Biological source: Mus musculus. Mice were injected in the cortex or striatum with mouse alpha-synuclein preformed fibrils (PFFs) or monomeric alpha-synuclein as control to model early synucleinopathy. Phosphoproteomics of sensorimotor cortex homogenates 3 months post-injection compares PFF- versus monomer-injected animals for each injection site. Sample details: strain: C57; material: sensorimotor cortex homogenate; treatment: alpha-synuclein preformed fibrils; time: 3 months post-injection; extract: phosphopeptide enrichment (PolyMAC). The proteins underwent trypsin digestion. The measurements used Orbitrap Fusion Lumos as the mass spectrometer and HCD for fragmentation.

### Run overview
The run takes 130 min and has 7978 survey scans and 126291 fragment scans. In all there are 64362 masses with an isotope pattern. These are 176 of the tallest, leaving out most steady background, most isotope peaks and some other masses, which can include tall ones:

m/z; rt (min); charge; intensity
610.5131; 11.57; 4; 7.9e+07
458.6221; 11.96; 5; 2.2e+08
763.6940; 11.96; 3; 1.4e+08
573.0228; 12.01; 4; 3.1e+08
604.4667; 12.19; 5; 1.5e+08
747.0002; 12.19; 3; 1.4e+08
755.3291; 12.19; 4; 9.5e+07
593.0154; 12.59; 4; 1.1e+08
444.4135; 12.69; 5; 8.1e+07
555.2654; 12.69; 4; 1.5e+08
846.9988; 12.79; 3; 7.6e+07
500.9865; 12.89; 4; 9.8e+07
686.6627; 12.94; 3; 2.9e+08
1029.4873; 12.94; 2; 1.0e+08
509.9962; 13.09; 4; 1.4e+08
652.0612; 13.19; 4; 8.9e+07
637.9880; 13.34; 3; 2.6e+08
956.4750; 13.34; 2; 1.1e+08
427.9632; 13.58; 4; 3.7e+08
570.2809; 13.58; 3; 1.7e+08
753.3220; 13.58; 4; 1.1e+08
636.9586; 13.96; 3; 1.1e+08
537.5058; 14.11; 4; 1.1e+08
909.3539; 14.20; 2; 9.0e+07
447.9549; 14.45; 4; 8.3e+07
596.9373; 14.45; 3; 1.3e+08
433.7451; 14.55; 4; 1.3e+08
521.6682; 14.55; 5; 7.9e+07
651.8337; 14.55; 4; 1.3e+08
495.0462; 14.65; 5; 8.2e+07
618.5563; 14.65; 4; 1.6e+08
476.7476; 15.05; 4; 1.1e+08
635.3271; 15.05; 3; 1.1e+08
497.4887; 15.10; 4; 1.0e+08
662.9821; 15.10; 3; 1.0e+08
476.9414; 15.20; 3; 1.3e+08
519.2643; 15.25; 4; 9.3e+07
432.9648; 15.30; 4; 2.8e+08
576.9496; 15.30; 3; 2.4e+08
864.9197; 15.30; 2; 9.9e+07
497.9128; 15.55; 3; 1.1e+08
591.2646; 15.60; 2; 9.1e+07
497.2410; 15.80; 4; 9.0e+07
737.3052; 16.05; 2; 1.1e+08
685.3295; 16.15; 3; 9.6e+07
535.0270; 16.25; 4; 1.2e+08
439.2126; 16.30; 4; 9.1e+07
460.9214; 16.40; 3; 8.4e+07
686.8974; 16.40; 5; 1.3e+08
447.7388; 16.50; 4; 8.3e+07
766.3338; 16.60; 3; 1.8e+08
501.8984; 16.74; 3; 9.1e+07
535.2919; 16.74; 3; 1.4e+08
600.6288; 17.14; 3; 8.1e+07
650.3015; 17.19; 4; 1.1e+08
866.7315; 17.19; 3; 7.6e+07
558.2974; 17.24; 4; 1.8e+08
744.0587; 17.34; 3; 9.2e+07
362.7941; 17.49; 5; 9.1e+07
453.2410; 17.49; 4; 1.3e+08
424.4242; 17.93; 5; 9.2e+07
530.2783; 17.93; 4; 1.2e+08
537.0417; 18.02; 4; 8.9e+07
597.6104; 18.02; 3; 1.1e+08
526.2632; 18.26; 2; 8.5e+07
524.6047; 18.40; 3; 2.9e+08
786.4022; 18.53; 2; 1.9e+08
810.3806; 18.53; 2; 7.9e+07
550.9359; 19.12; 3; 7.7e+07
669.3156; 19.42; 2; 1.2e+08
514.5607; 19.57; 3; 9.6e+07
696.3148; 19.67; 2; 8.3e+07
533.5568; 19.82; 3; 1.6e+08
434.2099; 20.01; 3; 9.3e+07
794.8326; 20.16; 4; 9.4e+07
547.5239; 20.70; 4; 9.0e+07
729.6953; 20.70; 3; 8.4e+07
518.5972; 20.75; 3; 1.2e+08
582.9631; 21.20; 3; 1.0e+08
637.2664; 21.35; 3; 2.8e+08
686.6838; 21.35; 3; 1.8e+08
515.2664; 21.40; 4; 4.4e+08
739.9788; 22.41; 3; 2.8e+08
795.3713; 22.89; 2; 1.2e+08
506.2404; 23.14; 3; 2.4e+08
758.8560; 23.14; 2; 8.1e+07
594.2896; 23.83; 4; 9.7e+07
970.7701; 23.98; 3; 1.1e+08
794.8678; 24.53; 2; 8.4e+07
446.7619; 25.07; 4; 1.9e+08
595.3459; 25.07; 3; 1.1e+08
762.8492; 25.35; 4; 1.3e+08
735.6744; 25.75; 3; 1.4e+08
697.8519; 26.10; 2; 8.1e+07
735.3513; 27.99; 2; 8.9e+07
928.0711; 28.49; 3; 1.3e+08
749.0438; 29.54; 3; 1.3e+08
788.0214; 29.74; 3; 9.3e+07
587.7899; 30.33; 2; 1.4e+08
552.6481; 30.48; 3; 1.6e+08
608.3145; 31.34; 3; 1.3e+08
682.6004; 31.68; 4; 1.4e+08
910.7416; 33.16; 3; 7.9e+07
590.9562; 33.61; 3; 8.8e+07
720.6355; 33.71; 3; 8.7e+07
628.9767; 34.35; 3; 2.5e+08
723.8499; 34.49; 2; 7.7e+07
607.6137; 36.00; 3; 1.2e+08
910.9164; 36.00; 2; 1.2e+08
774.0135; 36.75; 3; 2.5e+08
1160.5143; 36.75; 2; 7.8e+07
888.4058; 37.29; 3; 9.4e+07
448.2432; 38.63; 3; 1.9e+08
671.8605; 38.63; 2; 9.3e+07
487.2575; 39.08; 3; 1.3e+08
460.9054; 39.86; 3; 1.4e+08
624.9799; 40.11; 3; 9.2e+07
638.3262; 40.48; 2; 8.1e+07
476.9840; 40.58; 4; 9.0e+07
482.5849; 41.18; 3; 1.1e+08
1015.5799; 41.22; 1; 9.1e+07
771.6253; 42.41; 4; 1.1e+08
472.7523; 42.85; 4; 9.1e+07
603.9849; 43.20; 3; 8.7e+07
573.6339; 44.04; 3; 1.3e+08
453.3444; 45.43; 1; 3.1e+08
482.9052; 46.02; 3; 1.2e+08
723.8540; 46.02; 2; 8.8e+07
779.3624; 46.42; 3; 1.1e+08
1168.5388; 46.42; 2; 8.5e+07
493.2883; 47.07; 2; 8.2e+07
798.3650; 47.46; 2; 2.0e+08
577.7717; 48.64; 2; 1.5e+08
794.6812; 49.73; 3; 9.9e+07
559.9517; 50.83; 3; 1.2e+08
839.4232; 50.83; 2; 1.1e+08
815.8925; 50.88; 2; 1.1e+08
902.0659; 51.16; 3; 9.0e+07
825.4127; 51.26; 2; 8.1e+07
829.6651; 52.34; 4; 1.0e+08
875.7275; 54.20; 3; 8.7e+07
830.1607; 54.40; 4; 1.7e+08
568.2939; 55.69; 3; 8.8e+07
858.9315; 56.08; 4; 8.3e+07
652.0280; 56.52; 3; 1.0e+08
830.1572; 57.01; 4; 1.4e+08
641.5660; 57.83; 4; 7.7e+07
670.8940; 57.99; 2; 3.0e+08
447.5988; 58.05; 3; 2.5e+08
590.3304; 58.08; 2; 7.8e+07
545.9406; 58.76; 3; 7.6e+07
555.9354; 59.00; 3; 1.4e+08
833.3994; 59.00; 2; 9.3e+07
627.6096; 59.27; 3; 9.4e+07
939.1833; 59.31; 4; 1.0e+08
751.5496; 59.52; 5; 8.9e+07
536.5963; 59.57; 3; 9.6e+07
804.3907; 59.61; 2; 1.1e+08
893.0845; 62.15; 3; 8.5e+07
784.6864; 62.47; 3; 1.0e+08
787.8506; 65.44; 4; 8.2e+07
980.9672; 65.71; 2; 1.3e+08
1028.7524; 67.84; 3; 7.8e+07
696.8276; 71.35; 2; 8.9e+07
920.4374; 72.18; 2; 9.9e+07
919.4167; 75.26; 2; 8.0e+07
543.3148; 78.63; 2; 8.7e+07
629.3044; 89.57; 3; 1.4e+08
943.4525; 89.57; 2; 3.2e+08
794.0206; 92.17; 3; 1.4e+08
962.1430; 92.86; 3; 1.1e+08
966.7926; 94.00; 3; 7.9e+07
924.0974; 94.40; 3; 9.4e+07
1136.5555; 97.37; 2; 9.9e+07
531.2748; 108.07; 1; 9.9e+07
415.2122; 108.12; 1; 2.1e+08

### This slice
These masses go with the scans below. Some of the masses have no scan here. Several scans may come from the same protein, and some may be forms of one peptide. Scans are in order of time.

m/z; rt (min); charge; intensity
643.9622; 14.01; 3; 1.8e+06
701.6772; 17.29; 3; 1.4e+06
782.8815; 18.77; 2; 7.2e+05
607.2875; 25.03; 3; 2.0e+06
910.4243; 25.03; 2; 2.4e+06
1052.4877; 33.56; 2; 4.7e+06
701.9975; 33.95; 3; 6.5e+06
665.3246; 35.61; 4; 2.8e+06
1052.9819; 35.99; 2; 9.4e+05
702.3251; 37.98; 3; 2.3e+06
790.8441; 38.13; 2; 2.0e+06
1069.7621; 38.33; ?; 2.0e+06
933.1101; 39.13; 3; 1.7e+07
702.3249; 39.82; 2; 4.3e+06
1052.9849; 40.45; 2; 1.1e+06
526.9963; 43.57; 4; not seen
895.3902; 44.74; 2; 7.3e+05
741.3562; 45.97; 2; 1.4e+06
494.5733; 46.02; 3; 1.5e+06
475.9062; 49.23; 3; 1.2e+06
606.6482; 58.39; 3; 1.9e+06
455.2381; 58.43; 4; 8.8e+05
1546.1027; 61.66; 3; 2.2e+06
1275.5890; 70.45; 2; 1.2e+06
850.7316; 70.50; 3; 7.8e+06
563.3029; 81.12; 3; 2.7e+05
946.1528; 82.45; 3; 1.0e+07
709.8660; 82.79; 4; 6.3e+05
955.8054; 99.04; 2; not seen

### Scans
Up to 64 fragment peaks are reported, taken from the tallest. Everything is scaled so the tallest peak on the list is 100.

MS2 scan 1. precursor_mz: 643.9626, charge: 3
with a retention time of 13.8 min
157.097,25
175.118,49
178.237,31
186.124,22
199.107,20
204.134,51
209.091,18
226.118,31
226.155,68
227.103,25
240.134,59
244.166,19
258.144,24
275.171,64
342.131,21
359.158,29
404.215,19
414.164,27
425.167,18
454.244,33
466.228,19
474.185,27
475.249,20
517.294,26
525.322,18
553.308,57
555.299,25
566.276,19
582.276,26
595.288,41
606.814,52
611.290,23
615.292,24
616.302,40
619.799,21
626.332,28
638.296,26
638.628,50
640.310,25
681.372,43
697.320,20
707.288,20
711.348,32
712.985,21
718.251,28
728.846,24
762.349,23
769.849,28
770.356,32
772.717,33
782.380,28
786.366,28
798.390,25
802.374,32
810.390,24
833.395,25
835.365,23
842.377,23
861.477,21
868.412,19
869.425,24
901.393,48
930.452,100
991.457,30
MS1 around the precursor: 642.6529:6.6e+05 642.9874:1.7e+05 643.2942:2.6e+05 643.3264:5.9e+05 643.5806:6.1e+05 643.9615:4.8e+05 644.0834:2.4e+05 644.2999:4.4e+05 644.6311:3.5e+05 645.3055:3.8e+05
Likeliest peptide: none found

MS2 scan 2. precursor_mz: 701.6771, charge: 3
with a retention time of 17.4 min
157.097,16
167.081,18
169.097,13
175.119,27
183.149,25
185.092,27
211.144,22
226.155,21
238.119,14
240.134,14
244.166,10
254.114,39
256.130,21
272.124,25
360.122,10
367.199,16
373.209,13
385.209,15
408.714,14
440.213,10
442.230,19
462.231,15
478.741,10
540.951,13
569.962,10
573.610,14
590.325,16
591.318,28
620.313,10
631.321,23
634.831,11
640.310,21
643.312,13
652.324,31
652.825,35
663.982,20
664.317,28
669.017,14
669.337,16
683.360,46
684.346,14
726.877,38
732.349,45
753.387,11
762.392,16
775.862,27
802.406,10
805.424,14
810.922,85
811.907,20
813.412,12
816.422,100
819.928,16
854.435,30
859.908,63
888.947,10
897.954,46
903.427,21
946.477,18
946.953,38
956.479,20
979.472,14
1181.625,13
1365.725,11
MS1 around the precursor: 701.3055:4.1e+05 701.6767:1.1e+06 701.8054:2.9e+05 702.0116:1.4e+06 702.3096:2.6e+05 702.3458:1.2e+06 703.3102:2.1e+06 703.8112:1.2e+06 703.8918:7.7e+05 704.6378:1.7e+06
Likeliest peptide: LPSSPASPSPKGT(ph)PEKASER
Confidence: almost certain
Source protein: Band 4.1-like protein 1 (Epb41l1, Q9Z2H5)
Peak labels:
mz,ion
157.097,internal PS-CO
167.081,internal PS-H2O
169.097,internal PA
175.119,y1
183.149,a2
185.092,internal PS
211.144,b2
226.155,internal PK
238.119,internal SPA-H2O
254.114,internal PSS-H2O
256.130,internal SPA
272.124,internal PSS
367.199,b4-H2O
385.209,b4
408.714,y7^2+
440.213,internal PSSPA
462.231,y4
478.741,y9-H3PO4^2+
590.325,y5
591.318,y11-H3PO4^2+
634.831,y12-H3PO4^2+
640.310,y11^2+
663.982,y19^3+
664.317,y19^3+ iso1
669.017,precursor-H3PO4^3+
683.360,y13-H3PO4^2+
726.877,y14-H3PO4^2+
732.349,y13^2+
762.392,y15-H3PO4^2+
775.862,y14^2+
810.922,y16-H3PO4^2+
816.422,y7
854.435,y17-H3PO4^2+
859.908,y16^2+
897.954,y18-H3PO4^2+
903.427,y17^2+
946.477,y19-H3PO4^2+
946.953,y18^2+
956.479,y9-H3PO4
1181.625,y11-H3PO4
1365.725,y13-H3PO4

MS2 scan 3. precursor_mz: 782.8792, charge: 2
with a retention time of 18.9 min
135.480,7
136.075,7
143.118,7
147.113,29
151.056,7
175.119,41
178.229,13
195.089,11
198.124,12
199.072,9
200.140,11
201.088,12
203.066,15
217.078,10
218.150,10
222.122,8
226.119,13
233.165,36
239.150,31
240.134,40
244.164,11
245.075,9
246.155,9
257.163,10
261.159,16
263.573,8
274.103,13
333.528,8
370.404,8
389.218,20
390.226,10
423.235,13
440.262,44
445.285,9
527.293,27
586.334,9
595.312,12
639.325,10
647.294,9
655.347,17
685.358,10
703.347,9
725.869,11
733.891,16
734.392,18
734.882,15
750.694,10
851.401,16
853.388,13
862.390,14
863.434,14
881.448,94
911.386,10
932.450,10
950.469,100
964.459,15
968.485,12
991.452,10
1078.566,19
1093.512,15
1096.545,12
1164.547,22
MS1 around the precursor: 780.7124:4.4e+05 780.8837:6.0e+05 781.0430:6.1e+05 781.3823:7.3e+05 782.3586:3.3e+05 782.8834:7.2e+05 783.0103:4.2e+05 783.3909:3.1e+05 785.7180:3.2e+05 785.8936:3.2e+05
Likeliest peptide: FLQKS(ph)PEQSPPAR
Confidence: almost certain
Source protein: Lysosomal cholesterol signaling protein (Gpr155, A2AWR3)
Peak labels:
mz,ion
175.119,y1
233.165,a2
246.155,y2
257.163,internal QK
261.159,b2
389.218,b3
423.235,y4-NH3
440.262,y4
527.293,y5
586.334,b5-H3PO4
655.347,y6
733.891,precursor-H3PO4^2+
734.392,precursor-H3PO4^2+ iso1
863.434,y8-H2O
881.448,y8
950.469,y9-H3PO4
1078.566,y10-H3PO4

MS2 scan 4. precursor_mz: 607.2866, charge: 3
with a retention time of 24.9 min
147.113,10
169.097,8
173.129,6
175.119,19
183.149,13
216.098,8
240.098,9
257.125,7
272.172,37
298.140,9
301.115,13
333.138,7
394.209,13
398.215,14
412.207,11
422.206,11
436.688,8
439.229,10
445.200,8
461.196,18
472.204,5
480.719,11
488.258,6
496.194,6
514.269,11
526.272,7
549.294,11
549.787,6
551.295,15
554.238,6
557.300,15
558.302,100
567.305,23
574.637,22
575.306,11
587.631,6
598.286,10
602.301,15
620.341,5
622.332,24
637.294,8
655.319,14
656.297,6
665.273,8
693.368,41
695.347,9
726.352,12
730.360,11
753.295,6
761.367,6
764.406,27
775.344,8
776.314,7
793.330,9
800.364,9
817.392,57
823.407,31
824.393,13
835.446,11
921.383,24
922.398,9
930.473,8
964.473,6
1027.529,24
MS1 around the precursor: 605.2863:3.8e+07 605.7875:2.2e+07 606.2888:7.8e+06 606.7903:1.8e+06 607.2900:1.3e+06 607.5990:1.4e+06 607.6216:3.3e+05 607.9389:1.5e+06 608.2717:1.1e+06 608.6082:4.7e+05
Likeliest peptide: QQS(ph)LQQPLSQNQQGR
Confidence: almost certain
Source protein: Isoform 4 of Synaptotagmin-7 (Syt7, Q9R0N7-4) (or a close relative)
Peak labels:
mz,ion
175.119,y1
240.098,b2-NH3
257.125,b2
439.229,b4-H3PO4
488.258,y4
514.269,y9^2+
602.301,y5
695.347,b6-H3PO4
730.360,y6
793.330,b6
800.364,y7-NH3
817.392,y7
930.473,y8
1027.529,y9

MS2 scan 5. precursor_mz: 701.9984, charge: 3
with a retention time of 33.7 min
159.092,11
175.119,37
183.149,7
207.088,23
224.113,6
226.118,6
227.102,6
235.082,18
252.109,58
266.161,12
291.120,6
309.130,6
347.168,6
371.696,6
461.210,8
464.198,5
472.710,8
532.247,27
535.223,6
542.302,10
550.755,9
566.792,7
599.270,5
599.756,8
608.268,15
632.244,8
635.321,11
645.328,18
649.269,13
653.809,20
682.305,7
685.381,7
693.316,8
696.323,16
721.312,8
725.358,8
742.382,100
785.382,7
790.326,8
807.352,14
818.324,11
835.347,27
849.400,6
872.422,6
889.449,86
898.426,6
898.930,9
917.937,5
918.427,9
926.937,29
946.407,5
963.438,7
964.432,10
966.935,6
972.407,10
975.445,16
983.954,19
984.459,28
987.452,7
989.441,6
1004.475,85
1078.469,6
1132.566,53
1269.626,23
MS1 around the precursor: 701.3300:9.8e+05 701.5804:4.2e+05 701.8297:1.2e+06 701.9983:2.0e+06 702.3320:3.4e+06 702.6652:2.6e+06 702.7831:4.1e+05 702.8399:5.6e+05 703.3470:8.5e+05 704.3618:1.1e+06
Likeliest peptide: HNGPENWHKDFPIANGDR
Confidence: almost certain
Source protein: Carbonic anhydrase 2 (Ca2, P00920)
Peak labels:
mz,ion
159.092,imm. W
175.119,y1
224.113,a2
227.102,internal PE
235.082,b2-NH3
252.109,b2
266.161,internal HK
291.120,b3-H2O
309.130,b3
347.168,y3
371.696,y7^2+
461.210,y4
532.247,y5
535.223,b5
550.755,b9^2+
566.792,y10^2+
599.756,b10-NH3^2+
608.268,b10^2+
632.244,b6-NH3
635.321,y11^2+
645.328,y6
649.269,b6
696.323,precursor-NH3^3+
725.358,y7-NH3
742.382,y7
785.382,y13^2+
807.352,a7
818.324,b7-NH3
835.347,b7
872.422,y8-NH3
889.449,y8
898.426,y15^2+
898.930,y15^2+ iso1
917.937,y16-H2O^2+
918.427,y16-NH3^2+
926.937,y16^2+
972.407,b8
975.445,y17-NH3^2+
983.954,y17^2+
984.459,y17^2+ iso1
987.452,y9-NH3
1004.475,y9
1132.566,y10
1269.626,y11

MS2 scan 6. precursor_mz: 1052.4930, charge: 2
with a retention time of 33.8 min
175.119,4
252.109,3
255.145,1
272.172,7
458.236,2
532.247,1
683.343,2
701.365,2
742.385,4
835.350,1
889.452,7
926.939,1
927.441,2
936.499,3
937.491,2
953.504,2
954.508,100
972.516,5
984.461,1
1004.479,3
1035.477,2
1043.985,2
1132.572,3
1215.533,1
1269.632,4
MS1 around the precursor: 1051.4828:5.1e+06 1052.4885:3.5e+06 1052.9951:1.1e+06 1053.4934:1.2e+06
Same neutral mass as scan 5, in a different charge state and at about the same time. Recurring here: scan 5's y1, y5, y7, y8, y9, y10, y11 and y16^2+.
Likeliest peptide: HNGPENWHKDFPIANGDR
Confidence: highly likely
Source protein: Carbonic anhydrase 2 (Ca2, P00920)
Peak labels:
mz,ion
175.119,y1
252.109,b2
532.247,y5
742.385,y7
835.350,b7
889.452,y8
926.939,y16^2+
927.441,y16^2+ iso1
1004.479,y9
1043.985,precursor-NH3^2+
1132.572,y10
1215.533,b10
1269.632,y11

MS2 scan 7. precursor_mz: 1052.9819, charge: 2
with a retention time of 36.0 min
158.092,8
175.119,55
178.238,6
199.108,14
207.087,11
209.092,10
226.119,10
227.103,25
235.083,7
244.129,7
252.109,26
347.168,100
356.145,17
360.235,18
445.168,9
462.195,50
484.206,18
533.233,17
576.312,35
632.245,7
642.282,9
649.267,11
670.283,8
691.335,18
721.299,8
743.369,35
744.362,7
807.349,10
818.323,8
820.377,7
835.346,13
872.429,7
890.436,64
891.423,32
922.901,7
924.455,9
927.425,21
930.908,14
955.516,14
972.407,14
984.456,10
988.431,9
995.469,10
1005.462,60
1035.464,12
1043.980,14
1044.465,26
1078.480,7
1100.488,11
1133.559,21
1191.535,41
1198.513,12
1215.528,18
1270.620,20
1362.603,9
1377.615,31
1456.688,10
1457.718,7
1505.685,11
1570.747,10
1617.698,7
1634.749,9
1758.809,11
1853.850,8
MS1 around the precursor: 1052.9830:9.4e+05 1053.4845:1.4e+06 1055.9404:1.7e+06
Relative to scan 5, this peptide measures about 0.98 Da heavier. The peaks in common include scan 5's b2, b6, b7, b8, y1 and y3. Moved by the same mass: that scan's y4 to 462.195, y5 to 533.233, y7 to 743.369, y8 to 890.436, y9 to 1005.462.
Likeliest peptide: HNGPENWHKDFPIAN(deam)GDR
Confidence: almost certain
Source protein: Carbonic anhydrase 2 (Ca2, P00920)
Peak labels:
mz,ion
158.092,y1-NH3
175.119,y1
199.108,internal PE-CO
209.092,internal PE-H2O
227.103,internal PE
235.083,b2-NH3
244.129,internal KD
252.109,b2
347.168,y3
445.168,y4-NH3
462.195,y4
533.233,y5
632.245,b6-NH3
649.267,b6
743.369,y7
807.349,a7
818.323,b7-NH3
835.346,b7
872.429,y8-H2O
890.436,y8
927.425,y16^2+
972.407,b8
984.456,y17^2+
988.431,y9-NH3
1005.462,y9
1043.980,precursor-H2O^2+
1044.465,precursor-NH3^2+
1100.488,b9
1133.559,y10
1198.513,b10-NH3
1215.528,b10
1270.620,y11
1362.603,b11
1456.688,y12
1570.747,y13
1758.809,b15
1853.850,y16

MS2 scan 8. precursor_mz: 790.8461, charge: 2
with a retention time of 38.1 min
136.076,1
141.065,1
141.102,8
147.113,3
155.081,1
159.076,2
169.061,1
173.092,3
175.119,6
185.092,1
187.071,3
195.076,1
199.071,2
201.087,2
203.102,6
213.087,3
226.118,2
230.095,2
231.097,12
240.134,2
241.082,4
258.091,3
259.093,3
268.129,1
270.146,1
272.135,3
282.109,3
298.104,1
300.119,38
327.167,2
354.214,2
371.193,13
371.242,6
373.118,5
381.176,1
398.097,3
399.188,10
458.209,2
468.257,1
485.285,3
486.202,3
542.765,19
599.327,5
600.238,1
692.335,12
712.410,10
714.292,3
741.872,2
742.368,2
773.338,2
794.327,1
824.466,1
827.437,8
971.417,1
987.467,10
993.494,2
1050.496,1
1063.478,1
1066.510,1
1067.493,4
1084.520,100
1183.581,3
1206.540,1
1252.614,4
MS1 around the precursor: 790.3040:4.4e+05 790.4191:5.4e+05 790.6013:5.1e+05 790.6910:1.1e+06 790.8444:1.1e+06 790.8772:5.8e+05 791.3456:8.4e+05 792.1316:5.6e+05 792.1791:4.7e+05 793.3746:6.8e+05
Likeliest peptide: TES(ph)VPC(cam)DINNPVR
Confidence: almost certain
Source protein: Kinase suppressor of Ras 2 (Ksr2, Q3UVC0)
Peak labels:
mz,ion
175.119,y1
203.102,a2
213.087,b2-H2O
230.095,internal PC(cam)-CO
231.097,b2
258.091,internal PC(cam)
300.119,b3-H3PO4
354.214,y3-NH3
371.242,y3
373.118,internal PC(cam)D
398.097,b3
399.188,b4-H3PO4
468.257,y4-NH3
485.285,y4
486.202,internal PC(cam)DI
542.765,y9^2+
599.327,y5
712.410,y6
714.292,internal PC(cam)DINN
827.437,y7
987.467,y8
1066.510,y9-H2O
1067.493,y9-NH3
1084.520,y9
1183.581,y10
1252.614,y11-H3PO4

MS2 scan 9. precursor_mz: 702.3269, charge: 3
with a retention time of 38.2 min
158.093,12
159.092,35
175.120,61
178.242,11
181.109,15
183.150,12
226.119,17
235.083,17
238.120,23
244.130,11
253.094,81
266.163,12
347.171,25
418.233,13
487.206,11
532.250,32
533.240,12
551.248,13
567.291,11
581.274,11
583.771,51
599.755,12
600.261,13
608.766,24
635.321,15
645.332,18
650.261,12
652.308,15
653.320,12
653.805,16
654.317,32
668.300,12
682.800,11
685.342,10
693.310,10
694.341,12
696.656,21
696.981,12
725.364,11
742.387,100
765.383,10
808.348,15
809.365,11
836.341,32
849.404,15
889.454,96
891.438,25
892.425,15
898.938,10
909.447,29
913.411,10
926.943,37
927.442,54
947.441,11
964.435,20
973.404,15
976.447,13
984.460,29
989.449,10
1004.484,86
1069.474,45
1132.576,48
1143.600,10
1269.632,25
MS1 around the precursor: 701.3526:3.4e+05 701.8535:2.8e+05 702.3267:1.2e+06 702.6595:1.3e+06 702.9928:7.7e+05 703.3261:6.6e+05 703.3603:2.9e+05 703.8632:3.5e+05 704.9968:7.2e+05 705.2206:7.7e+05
Same neutral mass as scan 7, at another charge, but 2 min later. A modification may sit on another residue here, which would move the fragments between the two sites. Shared peaks include that scan's y1, y3 and y17^2+.
Likeliest peptide: HN(deam)GPENWHKDFPIANGDR
Confidence: almost certain
Source protein: Carbonic anhydrase 2 (Ca2, P00920)
Peak labels:
mz,ion
158.093,y1-NH3
159.092,imm. W
175.120,y1
235.083,b2-H2O
244.130,internal KD
253.094,b2
266.163,internal HK
347.171,y3
487.206,b8^2+
532.250,y5
551.248,b9^2+
599.755,b10-H2O^2+
600.261,b10-H2O^2+ iso1
608.766,b10^2+
635.321,y11^2+
645.332,y6
650.261,b6
696.656,precursor-NH3^3+
725.364,y7-NH3
742.387,y7
836.341,b7
889.454,y8
926.943,y16^2+
927.442,y16^2+ iso1
973.404,b8
984.460,y17^2+
1004.484,y9
1132.576,y10
1269.632,y11

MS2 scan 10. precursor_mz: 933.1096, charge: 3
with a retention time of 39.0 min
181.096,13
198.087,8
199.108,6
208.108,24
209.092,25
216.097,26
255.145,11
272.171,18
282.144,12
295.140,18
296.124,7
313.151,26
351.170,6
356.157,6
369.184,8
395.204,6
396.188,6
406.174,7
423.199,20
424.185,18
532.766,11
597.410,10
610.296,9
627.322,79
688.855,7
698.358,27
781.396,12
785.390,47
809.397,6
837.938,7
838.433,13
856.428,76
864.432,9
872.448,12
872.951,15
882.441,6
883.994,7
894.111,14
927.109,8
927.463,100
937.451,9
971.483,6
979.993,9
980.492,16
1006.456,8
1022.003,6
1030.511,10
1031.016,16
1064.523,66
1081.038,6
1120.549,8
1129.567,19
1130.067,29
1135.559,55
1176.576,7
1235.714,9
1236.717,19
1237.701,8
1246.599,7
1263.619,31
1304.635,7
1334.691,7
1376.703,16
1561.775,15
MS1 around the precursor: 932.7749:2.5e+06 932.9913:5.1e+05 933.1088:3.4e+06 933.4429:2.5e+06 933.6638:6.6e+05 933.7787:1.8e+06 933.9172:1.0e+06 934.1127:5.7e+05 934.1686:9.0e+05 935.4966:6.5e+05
Likeliest peptide: QPSQPTTSQS(ph)LGQLQAHAASAPGSNPR isolated at M+1
Confidence: more likely than not
Other contenders: QPSQPTTS(ph)QSLGQLQAHAASAPGSNPR isolated at M+1 (less likely)
The site of the modification is ambiguous.
Source protein: Isoform 4 of Synaptotagmin-7 (Syt7, Q9R0N7-4) (or a close relative)
Peak labels for the first candidate:
mz,ion
181.096,internal PT-H2O
198.087,internal SQ-H2O
199.108,internal PT
208.108,b2-H2O
209.092,b2-NH3
216.097,internal SQ
255.145,y2-NH3
272.171,y2
295.140,b3-H2O
296.124,b3-NH3
313.151,b3
356.157,internal PGSN
369.184,y3-NH3
423.199,b4-H2O
424.185,b4-NH3
532.766,y11^2+
610.296,y6-NH3
627.322,y6
688.855,y14^2+
698.358,y7
781.396,y16^2+
785.390,y8
837.938,y17^2+
838.433,y17^2+ iso1
856.428,y9
872.448,y18-H3PO4^2+
872.951,y18-H3PO4^2+ iso1
927.463,y10
979.993,y20-H3PO4^2+
980.492,y20-H3PO4^2+ iso1
1006.456,b19^2+
1030.511,y21-H3PO4^2+
1031.016,y21-H3PO4^2+ iso1
1064.523,y11
1081.038,y22-H3PO4^2+
1129.567,y23-H3PO4^2+
1130.067,y23-H3PO4^2+ iso1
1135.559,y12
1246.599,y13-NH3
1263.619,y13
1376.703,y14
1561.775,y16

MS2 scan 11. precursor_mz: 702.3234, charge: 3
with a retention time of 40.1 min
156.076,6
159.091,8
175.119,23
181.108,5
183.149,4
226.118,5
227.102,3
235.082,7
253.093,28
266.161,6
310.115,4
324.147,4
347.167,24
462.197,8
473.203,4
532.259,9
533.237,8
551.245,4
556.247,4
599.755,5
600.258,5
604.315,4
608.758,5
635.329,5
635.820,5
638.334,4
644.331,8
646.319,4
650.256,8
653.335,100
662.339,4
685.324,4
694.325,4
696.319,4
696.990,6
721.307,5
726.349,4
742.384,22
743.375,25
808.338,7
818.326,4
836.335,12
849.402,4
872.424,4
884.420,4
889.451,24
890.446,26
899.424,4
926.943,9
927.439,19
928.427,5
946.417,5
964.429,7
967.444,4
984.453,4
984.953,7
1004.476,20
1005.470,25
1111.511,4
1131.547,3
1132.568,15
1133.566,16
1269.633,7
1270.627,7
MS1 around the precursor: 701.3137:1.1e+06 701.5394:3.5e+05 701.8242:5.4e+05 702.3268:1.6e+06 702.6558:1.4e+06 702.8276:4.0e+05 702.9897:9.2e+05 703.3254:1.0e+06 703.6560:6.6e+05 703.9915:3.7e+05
The same neutral mass as scan 7, at another charge, but 4 min later. A modification may sit on another residue here, which would move the fragments between the two sites. Recurring here: scan 7's y1, y3 and y17^2+.
Likeliest peptide: HN(deam)GPENWHKDFPIANGDR
Confidence: almost certain
Source protein: Carbonic anhydrase 2 (Ca2, P00920)
Peak labels:
mz,ion
159.091,imm. W
175.119,y1
235.082,b2-H2O
253.093,b2
310.115,b3
347.167,y3
551.245,b9^2+
599.755,b10-H2O^2+
600.258,b10-H2O^2+ iso1
608.758,b10^2+
635.329,y11^2+
650.256,b6
696.319,precursor-H2O^3+
742.384,y7
808.338,a7
818.326,b7-H2O
836.335,b7
872.424,y8-NH3
889.451,y8
926.943,y16^2+
927.439,y16^2+ iso1
984.453,y17^2+
984.953,y17^2+ iso1
1004.476,y9
1132.568,y10
1133.566,y10 iso1
1269.633,y11
1270.627,y11 iso1

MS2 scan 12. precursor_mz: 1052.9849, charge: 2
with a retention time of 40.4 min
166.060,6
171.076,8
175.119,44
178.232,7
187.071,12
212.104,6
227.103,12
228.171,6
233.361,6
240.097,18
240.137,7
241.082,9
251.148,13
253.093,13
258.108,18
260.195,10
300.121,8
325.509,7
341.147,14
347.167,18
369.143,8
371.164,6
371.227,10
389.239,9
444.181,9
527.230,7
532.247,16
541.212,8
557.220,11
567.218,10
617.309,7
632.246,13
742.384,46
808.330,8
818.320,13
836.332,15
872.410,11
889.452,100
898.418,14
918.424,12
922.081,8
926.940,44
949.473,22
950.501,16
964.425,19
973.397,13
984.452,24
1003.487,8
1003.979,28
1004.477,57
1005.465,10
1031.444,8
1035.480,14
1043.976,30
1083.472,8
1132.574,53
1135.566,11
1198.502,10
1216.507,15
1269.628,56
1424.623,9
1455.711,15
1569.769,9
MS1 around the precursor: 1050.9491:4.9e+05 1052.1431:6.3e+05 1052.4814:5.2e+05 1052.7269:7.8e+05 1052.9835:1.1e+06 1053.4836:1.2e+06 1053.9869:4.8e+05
Same neutral mass as scan 9, in a different charge state, but 2 min later. Recurring here: scan 9's y5, y7, y8, y9, y10, y11, y16^2+ and y17^2+.
Likeliest peptide: HN(deam)GPENWHKDFPIANGDR
Confidence: almost certain
Source protein: Carbonic anhydrase 2 (Ca2, P00920)
Peak labels:
mz,ion
175.119,y1
227.103,internal PE
253.093,b2
341.147,internal PEN
347.167,y3
444.181,y4-NH3
532.247,y5
632.246,b6-H2O
742.384,y7
818.320,b7-H2O
836.332,b7
889.452,y8
918.424,y16-NH3^2+
926.940,y16^2+
973.397,b8
984.452,y17^2+
1004.477,y9
1043.976,precursor-H2O^2+
1083.472,b9-H2O
1132.574,y10
1198.502,b10-H2O
1216.507,b10
1269.628,y11
1455.711,y12

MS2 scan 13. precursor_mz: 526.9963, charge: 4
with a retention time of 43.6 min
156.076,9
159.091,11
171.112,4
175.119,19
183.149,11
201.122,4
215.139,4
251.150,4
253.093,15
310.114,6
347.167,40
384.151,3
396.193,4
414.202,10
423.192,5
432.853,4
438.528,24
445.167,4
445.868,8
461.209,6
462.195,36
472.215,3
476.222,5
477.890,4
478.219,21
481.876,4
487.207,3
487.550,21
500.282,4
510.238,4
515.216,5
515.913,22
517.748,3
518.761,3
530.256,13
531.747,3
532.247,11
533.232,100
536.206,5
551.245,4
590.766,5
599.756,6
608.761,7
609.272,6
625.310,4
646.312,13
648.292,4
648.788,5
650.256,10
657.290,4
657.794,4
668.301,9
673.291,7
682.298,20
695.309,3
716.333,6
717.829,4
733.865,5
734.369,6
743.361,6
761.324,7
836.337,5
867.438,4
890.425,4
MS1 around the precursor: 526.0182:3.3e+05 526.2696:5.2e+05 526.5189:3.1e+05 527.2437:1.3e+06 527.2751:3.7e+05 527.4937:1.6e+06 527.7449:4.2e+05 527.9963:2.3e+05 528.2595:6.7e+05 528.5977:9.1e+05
Same neutral mass as scan 12, at another charge, but 3 min later. The peaks in common include scan 12's b2, b7, y1, y3 and y5.
Likeliest peptide: HN(deam)GPENWHKDFPIANGDR
Confidence: highly likely
Source protein: Carbonic anhydrase 2 (Ca2, P00920)
Peak labels:
mz,ion
159.091,imm. W
175.119,y1
253.093,b2
310.114,b3
347.167,y3
461.209,y4
487.207,b8^2+
487.550,b12^3+
515.216,y5-NH3
532.247,y5
536.206,b5
551.245,b9^2+
599.756,b10-H2O^2+
608.761,b10^2+
650.256,b6
673.291,b11-H2O^2+
682.298,b11^2+
836.337,b7

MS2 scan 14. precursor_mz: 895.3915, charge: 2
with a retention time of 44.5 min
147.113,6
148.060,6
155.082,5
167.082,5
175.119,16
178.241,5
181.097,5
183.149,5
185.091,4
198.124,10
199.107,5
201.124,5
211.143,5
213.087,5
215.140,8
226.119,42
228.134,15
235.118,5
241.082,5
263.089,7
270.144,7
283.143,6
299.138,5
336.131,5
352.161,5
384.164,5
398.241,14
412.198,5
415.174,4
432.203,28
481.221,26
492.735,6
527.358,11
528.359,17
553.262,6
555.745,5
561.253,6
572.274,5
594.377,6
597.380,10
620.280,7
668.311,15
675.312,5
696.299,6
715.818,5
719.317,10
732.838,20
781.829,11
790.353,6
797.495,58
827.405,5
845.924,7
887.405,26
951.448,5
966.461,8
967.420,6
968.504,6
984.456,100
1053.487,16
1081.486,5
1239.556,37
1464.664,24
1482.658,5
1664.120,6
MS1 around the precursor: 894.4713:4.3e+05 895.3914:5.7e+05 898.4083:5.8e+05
Likeliest peptide: VQPQWS(ph)PPAGTEPC(cam)R
Confidence: almost certain
Source protein: Cysteine--tRNA ligase, cytoplasmic (Cars1, Q9ER72)
Peak labels:
mz,ion
175.119,y1
198.124,internal QP-CO
226.119,internal QP
228.134,b2
412.198,internal PQW
415.174,y3-NH3
432.203,y3
492.735,y9^2+
553.262,internal PPAGTE
561.253,y4
620.280,y11-H3PO4^2+
719.317,y6
732.838,y13-H3PO4^2+
781.829,y13^2+
790.353,y7
887.405,y8
966.461,y9-H2O
967.420,y9-NH3
984.456,y9
1053.487,y10-H3PO4
1239.556,y11-H3PO4
1464.664,y13-H3PO4

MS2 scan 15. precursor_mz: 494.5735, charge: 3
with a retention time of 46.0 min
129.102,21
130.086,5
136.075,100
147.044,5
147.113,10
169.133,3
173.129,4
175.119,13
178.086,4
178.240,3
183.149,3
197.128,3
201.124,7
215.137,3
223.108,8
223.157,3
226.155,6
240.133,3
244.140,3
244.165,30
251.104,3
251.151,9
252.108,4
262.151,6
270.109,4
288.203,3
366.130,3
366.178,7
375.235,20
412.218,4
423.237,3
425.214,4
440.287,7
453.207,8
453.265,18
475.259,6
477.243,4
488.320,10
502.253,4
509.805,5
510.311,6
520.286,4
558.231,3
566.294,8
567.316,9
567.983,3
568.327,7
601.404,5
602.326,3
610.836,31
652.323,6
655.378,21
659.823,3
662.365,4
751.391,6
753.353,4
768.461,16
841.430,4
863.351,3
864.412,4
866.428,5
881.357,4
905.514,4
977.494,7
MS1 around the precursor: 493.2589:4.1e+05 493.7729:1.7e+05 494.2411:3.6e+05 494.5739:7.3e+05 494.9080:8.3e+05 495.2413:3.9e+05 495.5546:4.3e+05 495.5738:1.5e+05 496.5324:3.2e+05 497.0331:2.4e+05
Likeliest peptide: YSDLHISQT(ph)LPK
Confidence: highly likely
Other contenders: YSDLHIS(ph)QTLPK (less likely)
The site of the modification is ambiguous.
Source protein: Kinase suppressor of Ras 2 (Ksr2, Q3UVC0)
Peak labels for the first candidate:
mz,ion
129.102,y1-H2O
130.086,y1-NH3
136.075,imm. Y
147.113,y1
173.129,internal IS-CO
201.124,internal IS
223.108,a2
223.157,internal LH-CO
226.155,y2-H2O
244.165,y2
251.104,b2
251.151,internal LH
366.130,b3
366.178,internal DLH
440.287,y4-H3PO4
453.207,internal SDLH
453.265,y8-H3PO4^2+
502.253,y8^2+
509.805,y9-H3PO4^2+
510.311,y9-H3PO4^2+ iso1
567.316,y10-H3PO4^2+
610.836,y11-H3PO4^2+
655.378,y6-H3PO4
659.823,y11^2+
753.353,y6
768.461,y7-H3PO4
905.514,y8-H3PO4
Another precursor seems to contribute: EKEESYDLILSR [z=3] - y1 175.119, y2 262.151, y3 375.235, y4 488.320, y5 601.404, b7 881.357

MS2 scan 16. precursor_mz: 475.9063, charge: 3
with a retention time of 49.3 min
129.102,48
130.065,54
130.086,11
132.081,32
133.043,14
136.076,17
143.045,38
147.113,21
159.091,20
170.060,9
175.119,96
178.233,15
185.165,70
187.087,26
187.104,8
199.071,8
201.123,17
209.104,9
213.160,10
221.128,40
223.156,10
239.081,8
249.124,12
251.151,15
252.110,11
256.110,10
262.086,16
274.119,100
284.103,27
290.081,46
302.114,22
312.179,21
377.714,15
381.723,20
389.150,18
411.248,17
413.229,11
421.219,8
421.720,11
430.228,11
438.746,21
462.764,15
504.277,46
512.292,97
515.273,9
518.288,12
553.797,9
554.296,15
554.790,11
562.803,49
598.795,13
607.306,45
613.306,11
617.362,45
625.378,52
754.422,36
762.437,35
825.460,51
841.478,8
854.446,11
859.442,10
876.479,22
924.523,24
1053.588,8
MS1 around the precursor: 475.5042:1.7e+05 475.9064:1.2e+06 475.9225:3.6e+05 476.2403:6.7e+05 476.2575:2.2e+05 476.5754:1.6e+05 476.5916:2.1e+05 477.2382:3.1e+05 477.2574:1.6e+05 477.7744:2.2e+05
Likeliest peptide: DWTFNHLTVHR
Confidence: almost certain
Source protein: Plexin-A2 (Plxna2, P70207)
Peak labels:
mz,ion
159.091,imm. W
175.119,y1
274.119,a2
284.103,b2-H2O
302.114,b2
312.179,y2
381.723,y6^2+
411.248,y3
430.228,y7-NH3^2+
438.746,y7^2+
512.292,y4
553.797,y9-H2O^2+
554.296,y9-NH3^2+
562.803,y9^2+
625.378,y5
762.437,y6
876.479,y7
Another precursor seems to contribute: VIC(cam)EVAHITLDR [z=3] - b2 213.160, y4 504.277, y5 617.362, y6 754.422, y7 825.460, y8 924.523

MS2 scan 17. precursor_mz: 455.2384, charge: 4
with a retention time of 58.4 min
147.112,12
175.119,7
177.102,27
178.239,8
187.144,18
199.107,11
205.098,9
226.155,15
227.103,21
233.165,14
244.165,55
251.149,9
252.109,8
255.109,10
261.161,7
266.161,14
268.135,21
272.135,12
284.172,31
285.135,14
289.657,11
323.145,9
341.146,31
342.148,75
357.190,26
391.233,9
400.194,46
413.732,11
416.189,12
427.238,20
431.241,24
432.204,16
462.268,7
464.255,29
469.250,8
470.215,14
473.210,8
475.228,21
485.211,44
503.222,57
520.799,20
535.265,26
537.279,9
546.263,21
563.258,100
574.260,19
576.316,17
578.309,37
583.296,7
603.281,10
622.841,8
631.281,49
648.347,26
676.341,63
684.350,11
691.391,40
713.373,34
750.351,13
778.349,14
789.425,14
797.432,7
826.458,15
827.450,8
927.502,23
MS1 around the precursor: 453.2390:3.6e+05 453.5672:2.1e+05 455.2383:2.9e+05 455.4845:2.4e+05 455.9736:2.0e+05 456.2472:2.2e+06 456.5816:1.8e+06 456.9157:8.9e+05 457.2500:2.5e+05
Likeliest peptide: DRGSSAGFLTLHNAFPK
Confidence: almost certain
Source protein: Voltage-dependent calcium channel gamma-8 subunit (Cacng8, Q8VHW2)
Peak labels:
mz,ion
147.112,y1
226.155,y2-H2O
244.165,y2
252.109,b5^2+
255.109,b2-NH3
272.135,b2
323.145,internal HNA
357.190,y6^2+
391.233,y3
413.732,y7^2+
416.189,b4
462.268,y4
464.255,y8^2+
470.215,internal HNAF
475.228,a5
485.211,b5-H2O
503.222,b5
520.799,y9^2+
546.263,a6
574.260,b6
576.316,y5
603.281,a7
622.841,y11^2+
631.281,b7
713.373,y6
750.351,a8
778.349,b8
826.458,y7
927.502,y8

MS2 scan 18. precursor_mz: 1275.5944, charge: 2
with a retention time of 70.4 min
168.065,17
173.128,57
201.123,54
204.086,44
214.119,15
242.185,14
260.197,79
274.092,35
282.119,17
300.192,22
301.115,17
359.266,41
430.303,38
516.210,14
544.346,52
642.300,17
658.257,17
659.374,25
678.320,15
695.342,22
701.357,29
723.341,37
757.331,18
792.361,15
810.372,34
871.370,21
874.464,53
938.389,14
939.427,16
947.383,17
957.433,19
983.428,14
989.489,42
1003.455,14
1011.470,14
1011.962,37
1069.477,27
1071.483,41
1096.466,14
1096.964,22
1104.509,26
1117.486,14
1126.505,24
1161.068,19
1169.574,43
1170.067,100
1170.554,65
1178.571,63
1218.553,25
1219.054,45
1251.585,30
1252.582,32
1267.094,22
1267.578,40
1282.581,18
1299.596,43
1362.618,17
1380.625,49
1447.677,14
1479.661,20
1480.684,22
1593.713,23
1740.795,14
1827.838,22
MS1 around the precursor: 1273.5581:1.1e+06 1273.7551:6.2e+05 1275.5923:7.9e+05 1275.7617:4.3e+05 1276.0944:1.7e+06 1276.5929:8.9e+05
Likeliest peptide: SIVNN(deam)GHSFNVEFDDSQDNAVLK
Confidence: highly likely
Other contenders: SIVN(deam)NGHSFNVEFDDSQDNAVLK (less likely)
The site of the modification is ambiguous.
Source protein: Carbonic anhydrase 2 (Ca2, P00920)
Peak labels for the first candidate:
mz,ion
173.128,a2
201.123,b2
214.119,internal VN
242.185,y2-H2O
260.197,y2
282.119,internal GHS
300.192,b3
301.115,internal DNA
359.266,y3
430.303,y4
544.346,y5
659.374,y6
695.342,a7
723.341,b7
792.361,b8-H2O
810.372,b8
874.464,y8
939.427,b9-H2O
957.433,b9
989.489,y9
1011.470,y18^2+
1071.483,b10
1096.466,b20^2+
1096.964,b20^2+ iso1
1104.509,y10
1117.486,y20-NH3^2+
1170.554,b11
1251.585,y11
1252.582,y11 iso1
1299.596,b12
1362.618,y12-H2O
1380.625,y12
1740.795,y15
1827.838,y16

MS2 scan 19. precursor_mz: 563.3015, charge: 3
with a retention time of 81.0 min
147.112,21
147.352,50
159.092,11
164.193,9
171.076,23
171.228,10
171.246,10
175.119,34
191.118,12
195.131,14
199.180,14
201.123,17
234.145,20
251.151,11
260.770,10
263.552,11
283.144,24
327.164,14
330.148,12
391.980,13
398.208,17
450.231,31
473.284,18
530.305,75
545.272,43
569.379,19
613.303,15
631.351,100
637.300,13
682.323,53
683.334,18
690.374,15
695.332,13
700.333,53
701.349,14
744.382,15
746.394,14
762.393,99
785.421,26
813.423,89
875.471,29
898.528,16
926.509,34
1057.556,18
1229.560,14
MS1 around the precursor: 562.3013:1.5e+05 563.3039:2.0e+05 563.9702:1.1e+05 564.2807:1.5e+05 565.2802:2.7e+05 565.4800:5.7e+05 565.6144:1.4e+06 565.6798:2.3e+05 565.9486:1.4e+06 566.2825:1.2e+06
Likeliest peptide: DRGNVASLIMTGLQGR
Confidence: almost certain
Source protein: Plexin-A2 (Plxna2, P70207)
Peak labels:
mz,ion
175.119,y1
201.123,internal SL
398.208,b8-H2O^2+
473.284,y4
530.305,y5
613.303,b6
631.351,y6
682.323,b7-H2O
700.333,b7
744.382,y7-H2O
762.393,y7
785.421,a8
813.423,b8
875.471,y8
926.509,b9
1057.556,b10

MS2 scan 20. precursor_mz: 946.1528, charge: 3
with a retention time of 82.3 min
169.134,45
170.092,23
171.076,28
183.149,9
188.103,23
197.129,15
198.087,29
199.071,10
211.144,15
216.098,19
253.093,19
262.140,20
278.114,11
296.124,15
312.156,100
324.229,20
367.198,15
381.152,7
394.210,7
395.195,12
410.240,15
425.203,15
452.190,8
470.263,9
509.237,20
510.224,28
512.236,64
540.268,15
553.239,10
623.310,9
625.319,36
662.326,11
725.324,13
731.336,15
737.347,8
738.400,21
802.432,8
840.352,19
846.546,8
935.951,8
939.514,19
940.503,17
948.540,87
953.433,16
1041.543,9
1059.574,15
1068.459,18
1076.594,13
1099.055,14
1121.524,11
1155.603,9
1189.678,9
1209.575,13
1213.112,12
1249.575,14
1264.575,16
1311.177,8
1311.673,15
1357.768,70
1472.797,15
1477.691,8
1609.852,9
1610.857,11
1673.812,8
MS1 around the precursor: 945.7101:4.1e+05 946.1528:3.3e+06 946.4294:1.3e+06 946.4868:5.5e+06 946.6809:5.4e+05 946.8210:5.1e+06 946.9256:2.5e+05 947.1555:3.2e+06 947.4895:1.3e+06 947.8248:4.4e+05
Likeliest peptide: QSPVDIDTATAQHDPALQPLLISYDK
Confidence: almost certain
Source protein: Carbonic anhydrase 2 (Ca2, P00920)
Peak labels:
mz,ion
169.134,internal PV-CO
183.149,internal PL-CO
188.103,a2
197.129,internal PV
198.087,b2-H2O
199.071,b2-NH3
211.144,internal PL
216.098,b2
253.093,internal HD
262.140,y2
296.124,b3-NH3
312.156,internal PVD
324.229,internal PLL
381.152,internal QHD
394.210,b4-H2O
395.195,b4-NH3
410.240,internal PALQ
425.203,y3
452.190,internal AQHD
509.237,b5-H2O
510.224,b5-NH3
512.236,y4
540.268,internal PVDID
623.310,b6-NH3
625.319,y5
731.336,b14-H2O^2+
737.347,b7-H2O
738.400,y6
935.951,b18-H2O^2+
948.540,y8
1041.543,y19^2+
1059.574,y9-NH3
1076.594,y9
1099.055,y20^2+
1155.603,y21^2+
1189.678,y10
1209.575,b12-H2O
1213.112,y22^2+
1311.177,y24^2+
1311.673,y24^2+ iso1
1357.768,y12
1472.797,y13
1609.852,y14
1610.857,y14 iso1

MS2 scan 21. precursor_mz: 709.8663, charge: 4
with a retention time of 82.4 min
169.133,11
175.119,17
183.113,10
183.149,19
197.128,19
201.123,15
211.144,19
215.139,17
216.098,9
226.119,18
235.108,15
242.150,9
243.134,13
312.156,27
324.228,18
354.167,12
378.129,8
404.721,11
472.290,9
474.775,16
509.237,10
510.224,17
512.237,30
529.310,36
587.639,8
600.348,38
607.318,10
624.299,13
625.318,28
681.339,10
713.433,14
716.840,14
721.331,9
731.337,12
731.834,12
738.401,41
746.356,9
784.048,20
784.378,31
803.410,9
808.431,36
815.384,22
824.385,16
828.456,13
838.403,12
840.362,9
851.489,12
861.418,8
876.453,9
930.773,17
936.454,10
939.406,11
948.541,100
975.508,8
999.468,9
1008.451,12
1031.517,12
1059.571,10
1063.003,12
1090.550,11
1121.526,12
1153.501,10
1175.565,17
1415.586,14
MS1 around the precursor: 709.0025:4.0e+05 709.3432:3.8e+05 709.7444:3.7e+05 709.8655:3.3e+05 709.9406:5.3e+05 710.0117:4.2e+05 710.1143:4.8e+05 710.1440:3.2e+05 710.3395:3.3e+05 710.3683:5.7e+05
The same neutral mass as scan 20, in a different charge state and at about the same time. The peaks in common include that scan's b2, y4, y5, y6 and y8.
Likeliest peptide: QSPVDIDTATAQHDPALQPLLISYDK
Confidence: highly likely
Source protein: Carbonic anhydrase 2 (Ca2, P00920)
Peak labels:
mz,ion
216.098,b2
312.156,internal PVD
324.228,internal PLL
474.775,y8^2+
509.237,b5-H2O
510.224,b5-NH3
512.237,y4
625.318,y5
731.337,b14-H2O^2+
731.834,b14-NH3^2+
738.401,y6
815.384,b16-H2O^2+
824.385,b16^2+
838.403,b8-H2O
851.489,y7
948.541,y8
1059.571,y9-NH3
1090.550,y20-NH3^2+

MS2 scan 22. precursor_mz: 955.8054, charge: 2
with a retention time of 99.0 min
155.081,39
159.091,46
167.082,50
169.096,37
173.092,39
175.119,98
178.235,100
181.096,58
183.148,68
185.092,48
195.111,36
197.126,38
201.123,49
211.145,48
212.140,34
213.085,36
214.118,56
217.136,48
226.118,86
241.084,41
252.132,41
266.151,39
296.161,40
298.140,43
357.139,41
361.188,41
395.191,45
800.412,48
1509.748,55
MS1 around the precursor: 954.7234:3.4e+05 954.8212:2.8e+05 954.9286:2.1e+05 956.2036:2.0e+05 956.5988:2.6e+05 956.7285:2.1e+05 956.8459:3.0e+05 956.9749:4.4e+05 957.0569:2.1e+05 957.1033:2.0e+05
Likeliest peptide: unknown

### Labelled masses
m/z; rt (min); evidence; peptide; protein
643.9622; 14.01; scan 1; unknown; -
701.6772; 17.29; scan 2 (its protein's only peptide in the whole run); LPSSPASPSPKGT(ph)PEKASER; Epb41l1 (rests on one peptide)
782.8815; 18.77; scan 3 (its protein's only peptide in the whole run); FLQKS(ph)PEQSPPAR; Gpr155 (rests on one peptide)
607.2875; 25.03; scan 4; QQS(ph)LQQPLSQNQQGR; Syt7 (or a close relative)
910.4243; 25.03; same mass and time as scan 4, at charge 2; QQS(ph)LQQPLSQNQQGR; Syt7 (or a close relative)
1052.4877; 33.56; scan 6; HNGPENWHKDFPIANGDR; Ca2
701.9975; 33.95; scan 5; HNGPENWHKDFPIANGDR; Ca2
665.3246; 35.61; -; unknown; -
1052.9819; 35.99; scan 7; HNGPENWHKDFPIAN(deam)GDR; Ca2
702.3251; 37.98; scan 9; HN(deam)GPENWHKDFPIANGDR; Ca2
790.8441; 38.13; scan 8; TES(ph)VPC(cam)DINNPVR; Ksr2
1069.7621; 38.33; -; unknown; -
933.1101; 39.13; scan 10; QPSQPTTSQS(ph)LGQLQAHAASAPGSNPR isolated at M+1 (site uncertain); Syt7 (or a close relative)
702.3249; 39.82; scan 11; HN(deam)GPENWHKDFPIANGDR; Ca2
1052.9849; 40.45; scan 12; HN(deam)GPENWHKDFPIANGDR; Ca2
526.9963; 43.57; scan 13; HN(deam)GPENWHKDFPIANGDR; Ca2
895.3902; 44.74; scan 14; VQPQWS(ph)PPAGTEPC(cam)R; Cars1
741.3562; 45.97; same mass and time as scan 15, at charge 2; YSDLHISQT(ph)LPK (site uncertain); Ksr2
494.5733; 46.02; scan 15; YSDLHISQT(ph)LPK (site uncertain); Ksr2
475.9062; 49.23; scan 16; DWTFNHLTVHR; Plxna2
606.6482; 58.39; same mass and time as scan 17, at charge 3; DRGSSAGFLTLHNAFPK; Cacng8
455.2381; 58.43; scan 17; DRGSSAGFLTLHNAFPK; Cacng8
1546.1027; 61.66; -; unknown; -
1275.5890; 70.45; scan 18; SIVNN(deam)GHSFNVEFDDSQDNAVLK (site uncertain); Ca2
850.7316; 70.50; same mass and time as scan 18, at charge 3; SIVNN(deam)GHSFNVEFDDSQDNAVLK (site uncertain); Ca2
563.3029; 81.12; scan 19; DRGNVASLIMTGLQGR; Plxna2
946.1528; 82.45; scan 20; QSPVDIDTATAQHDPALQPLLISYDK; Ca2
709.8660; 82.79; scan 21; QSPVDIDTATAQHDPALQPLLISYDK; Ca2
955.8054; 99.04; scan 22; unknown; -

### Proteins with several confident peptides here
- Scans 4 and 10: 2 peptides of Isoform 4 of Synaptotagmin-7 (Syt7, Q9R0N7-4). These scans cover residues 105-146 of its 567 residues. Each could also come from a close relative.
- Scans 5, 6, 7, 9, 11, 12, 13, 18, 20 and 21: 3 peptides of Carbonic anhydrase 2 (Ca2, P00920). These scans cover residues 10-53 and 58-80 of its 260 residues.
- Scans 8 and 15: 2 peptides of Kinase suppressor of Ras 2 (Ksr2, Q3UVC0). These scans cover residues 473-485 and 490-501 of its 951 residues.
- Scans 16 and 19: 2 peptides of Plexin-A2 (Plxna2, P70207). These scans cover residues 47-57 and 1382-1397 of its 1894 residues.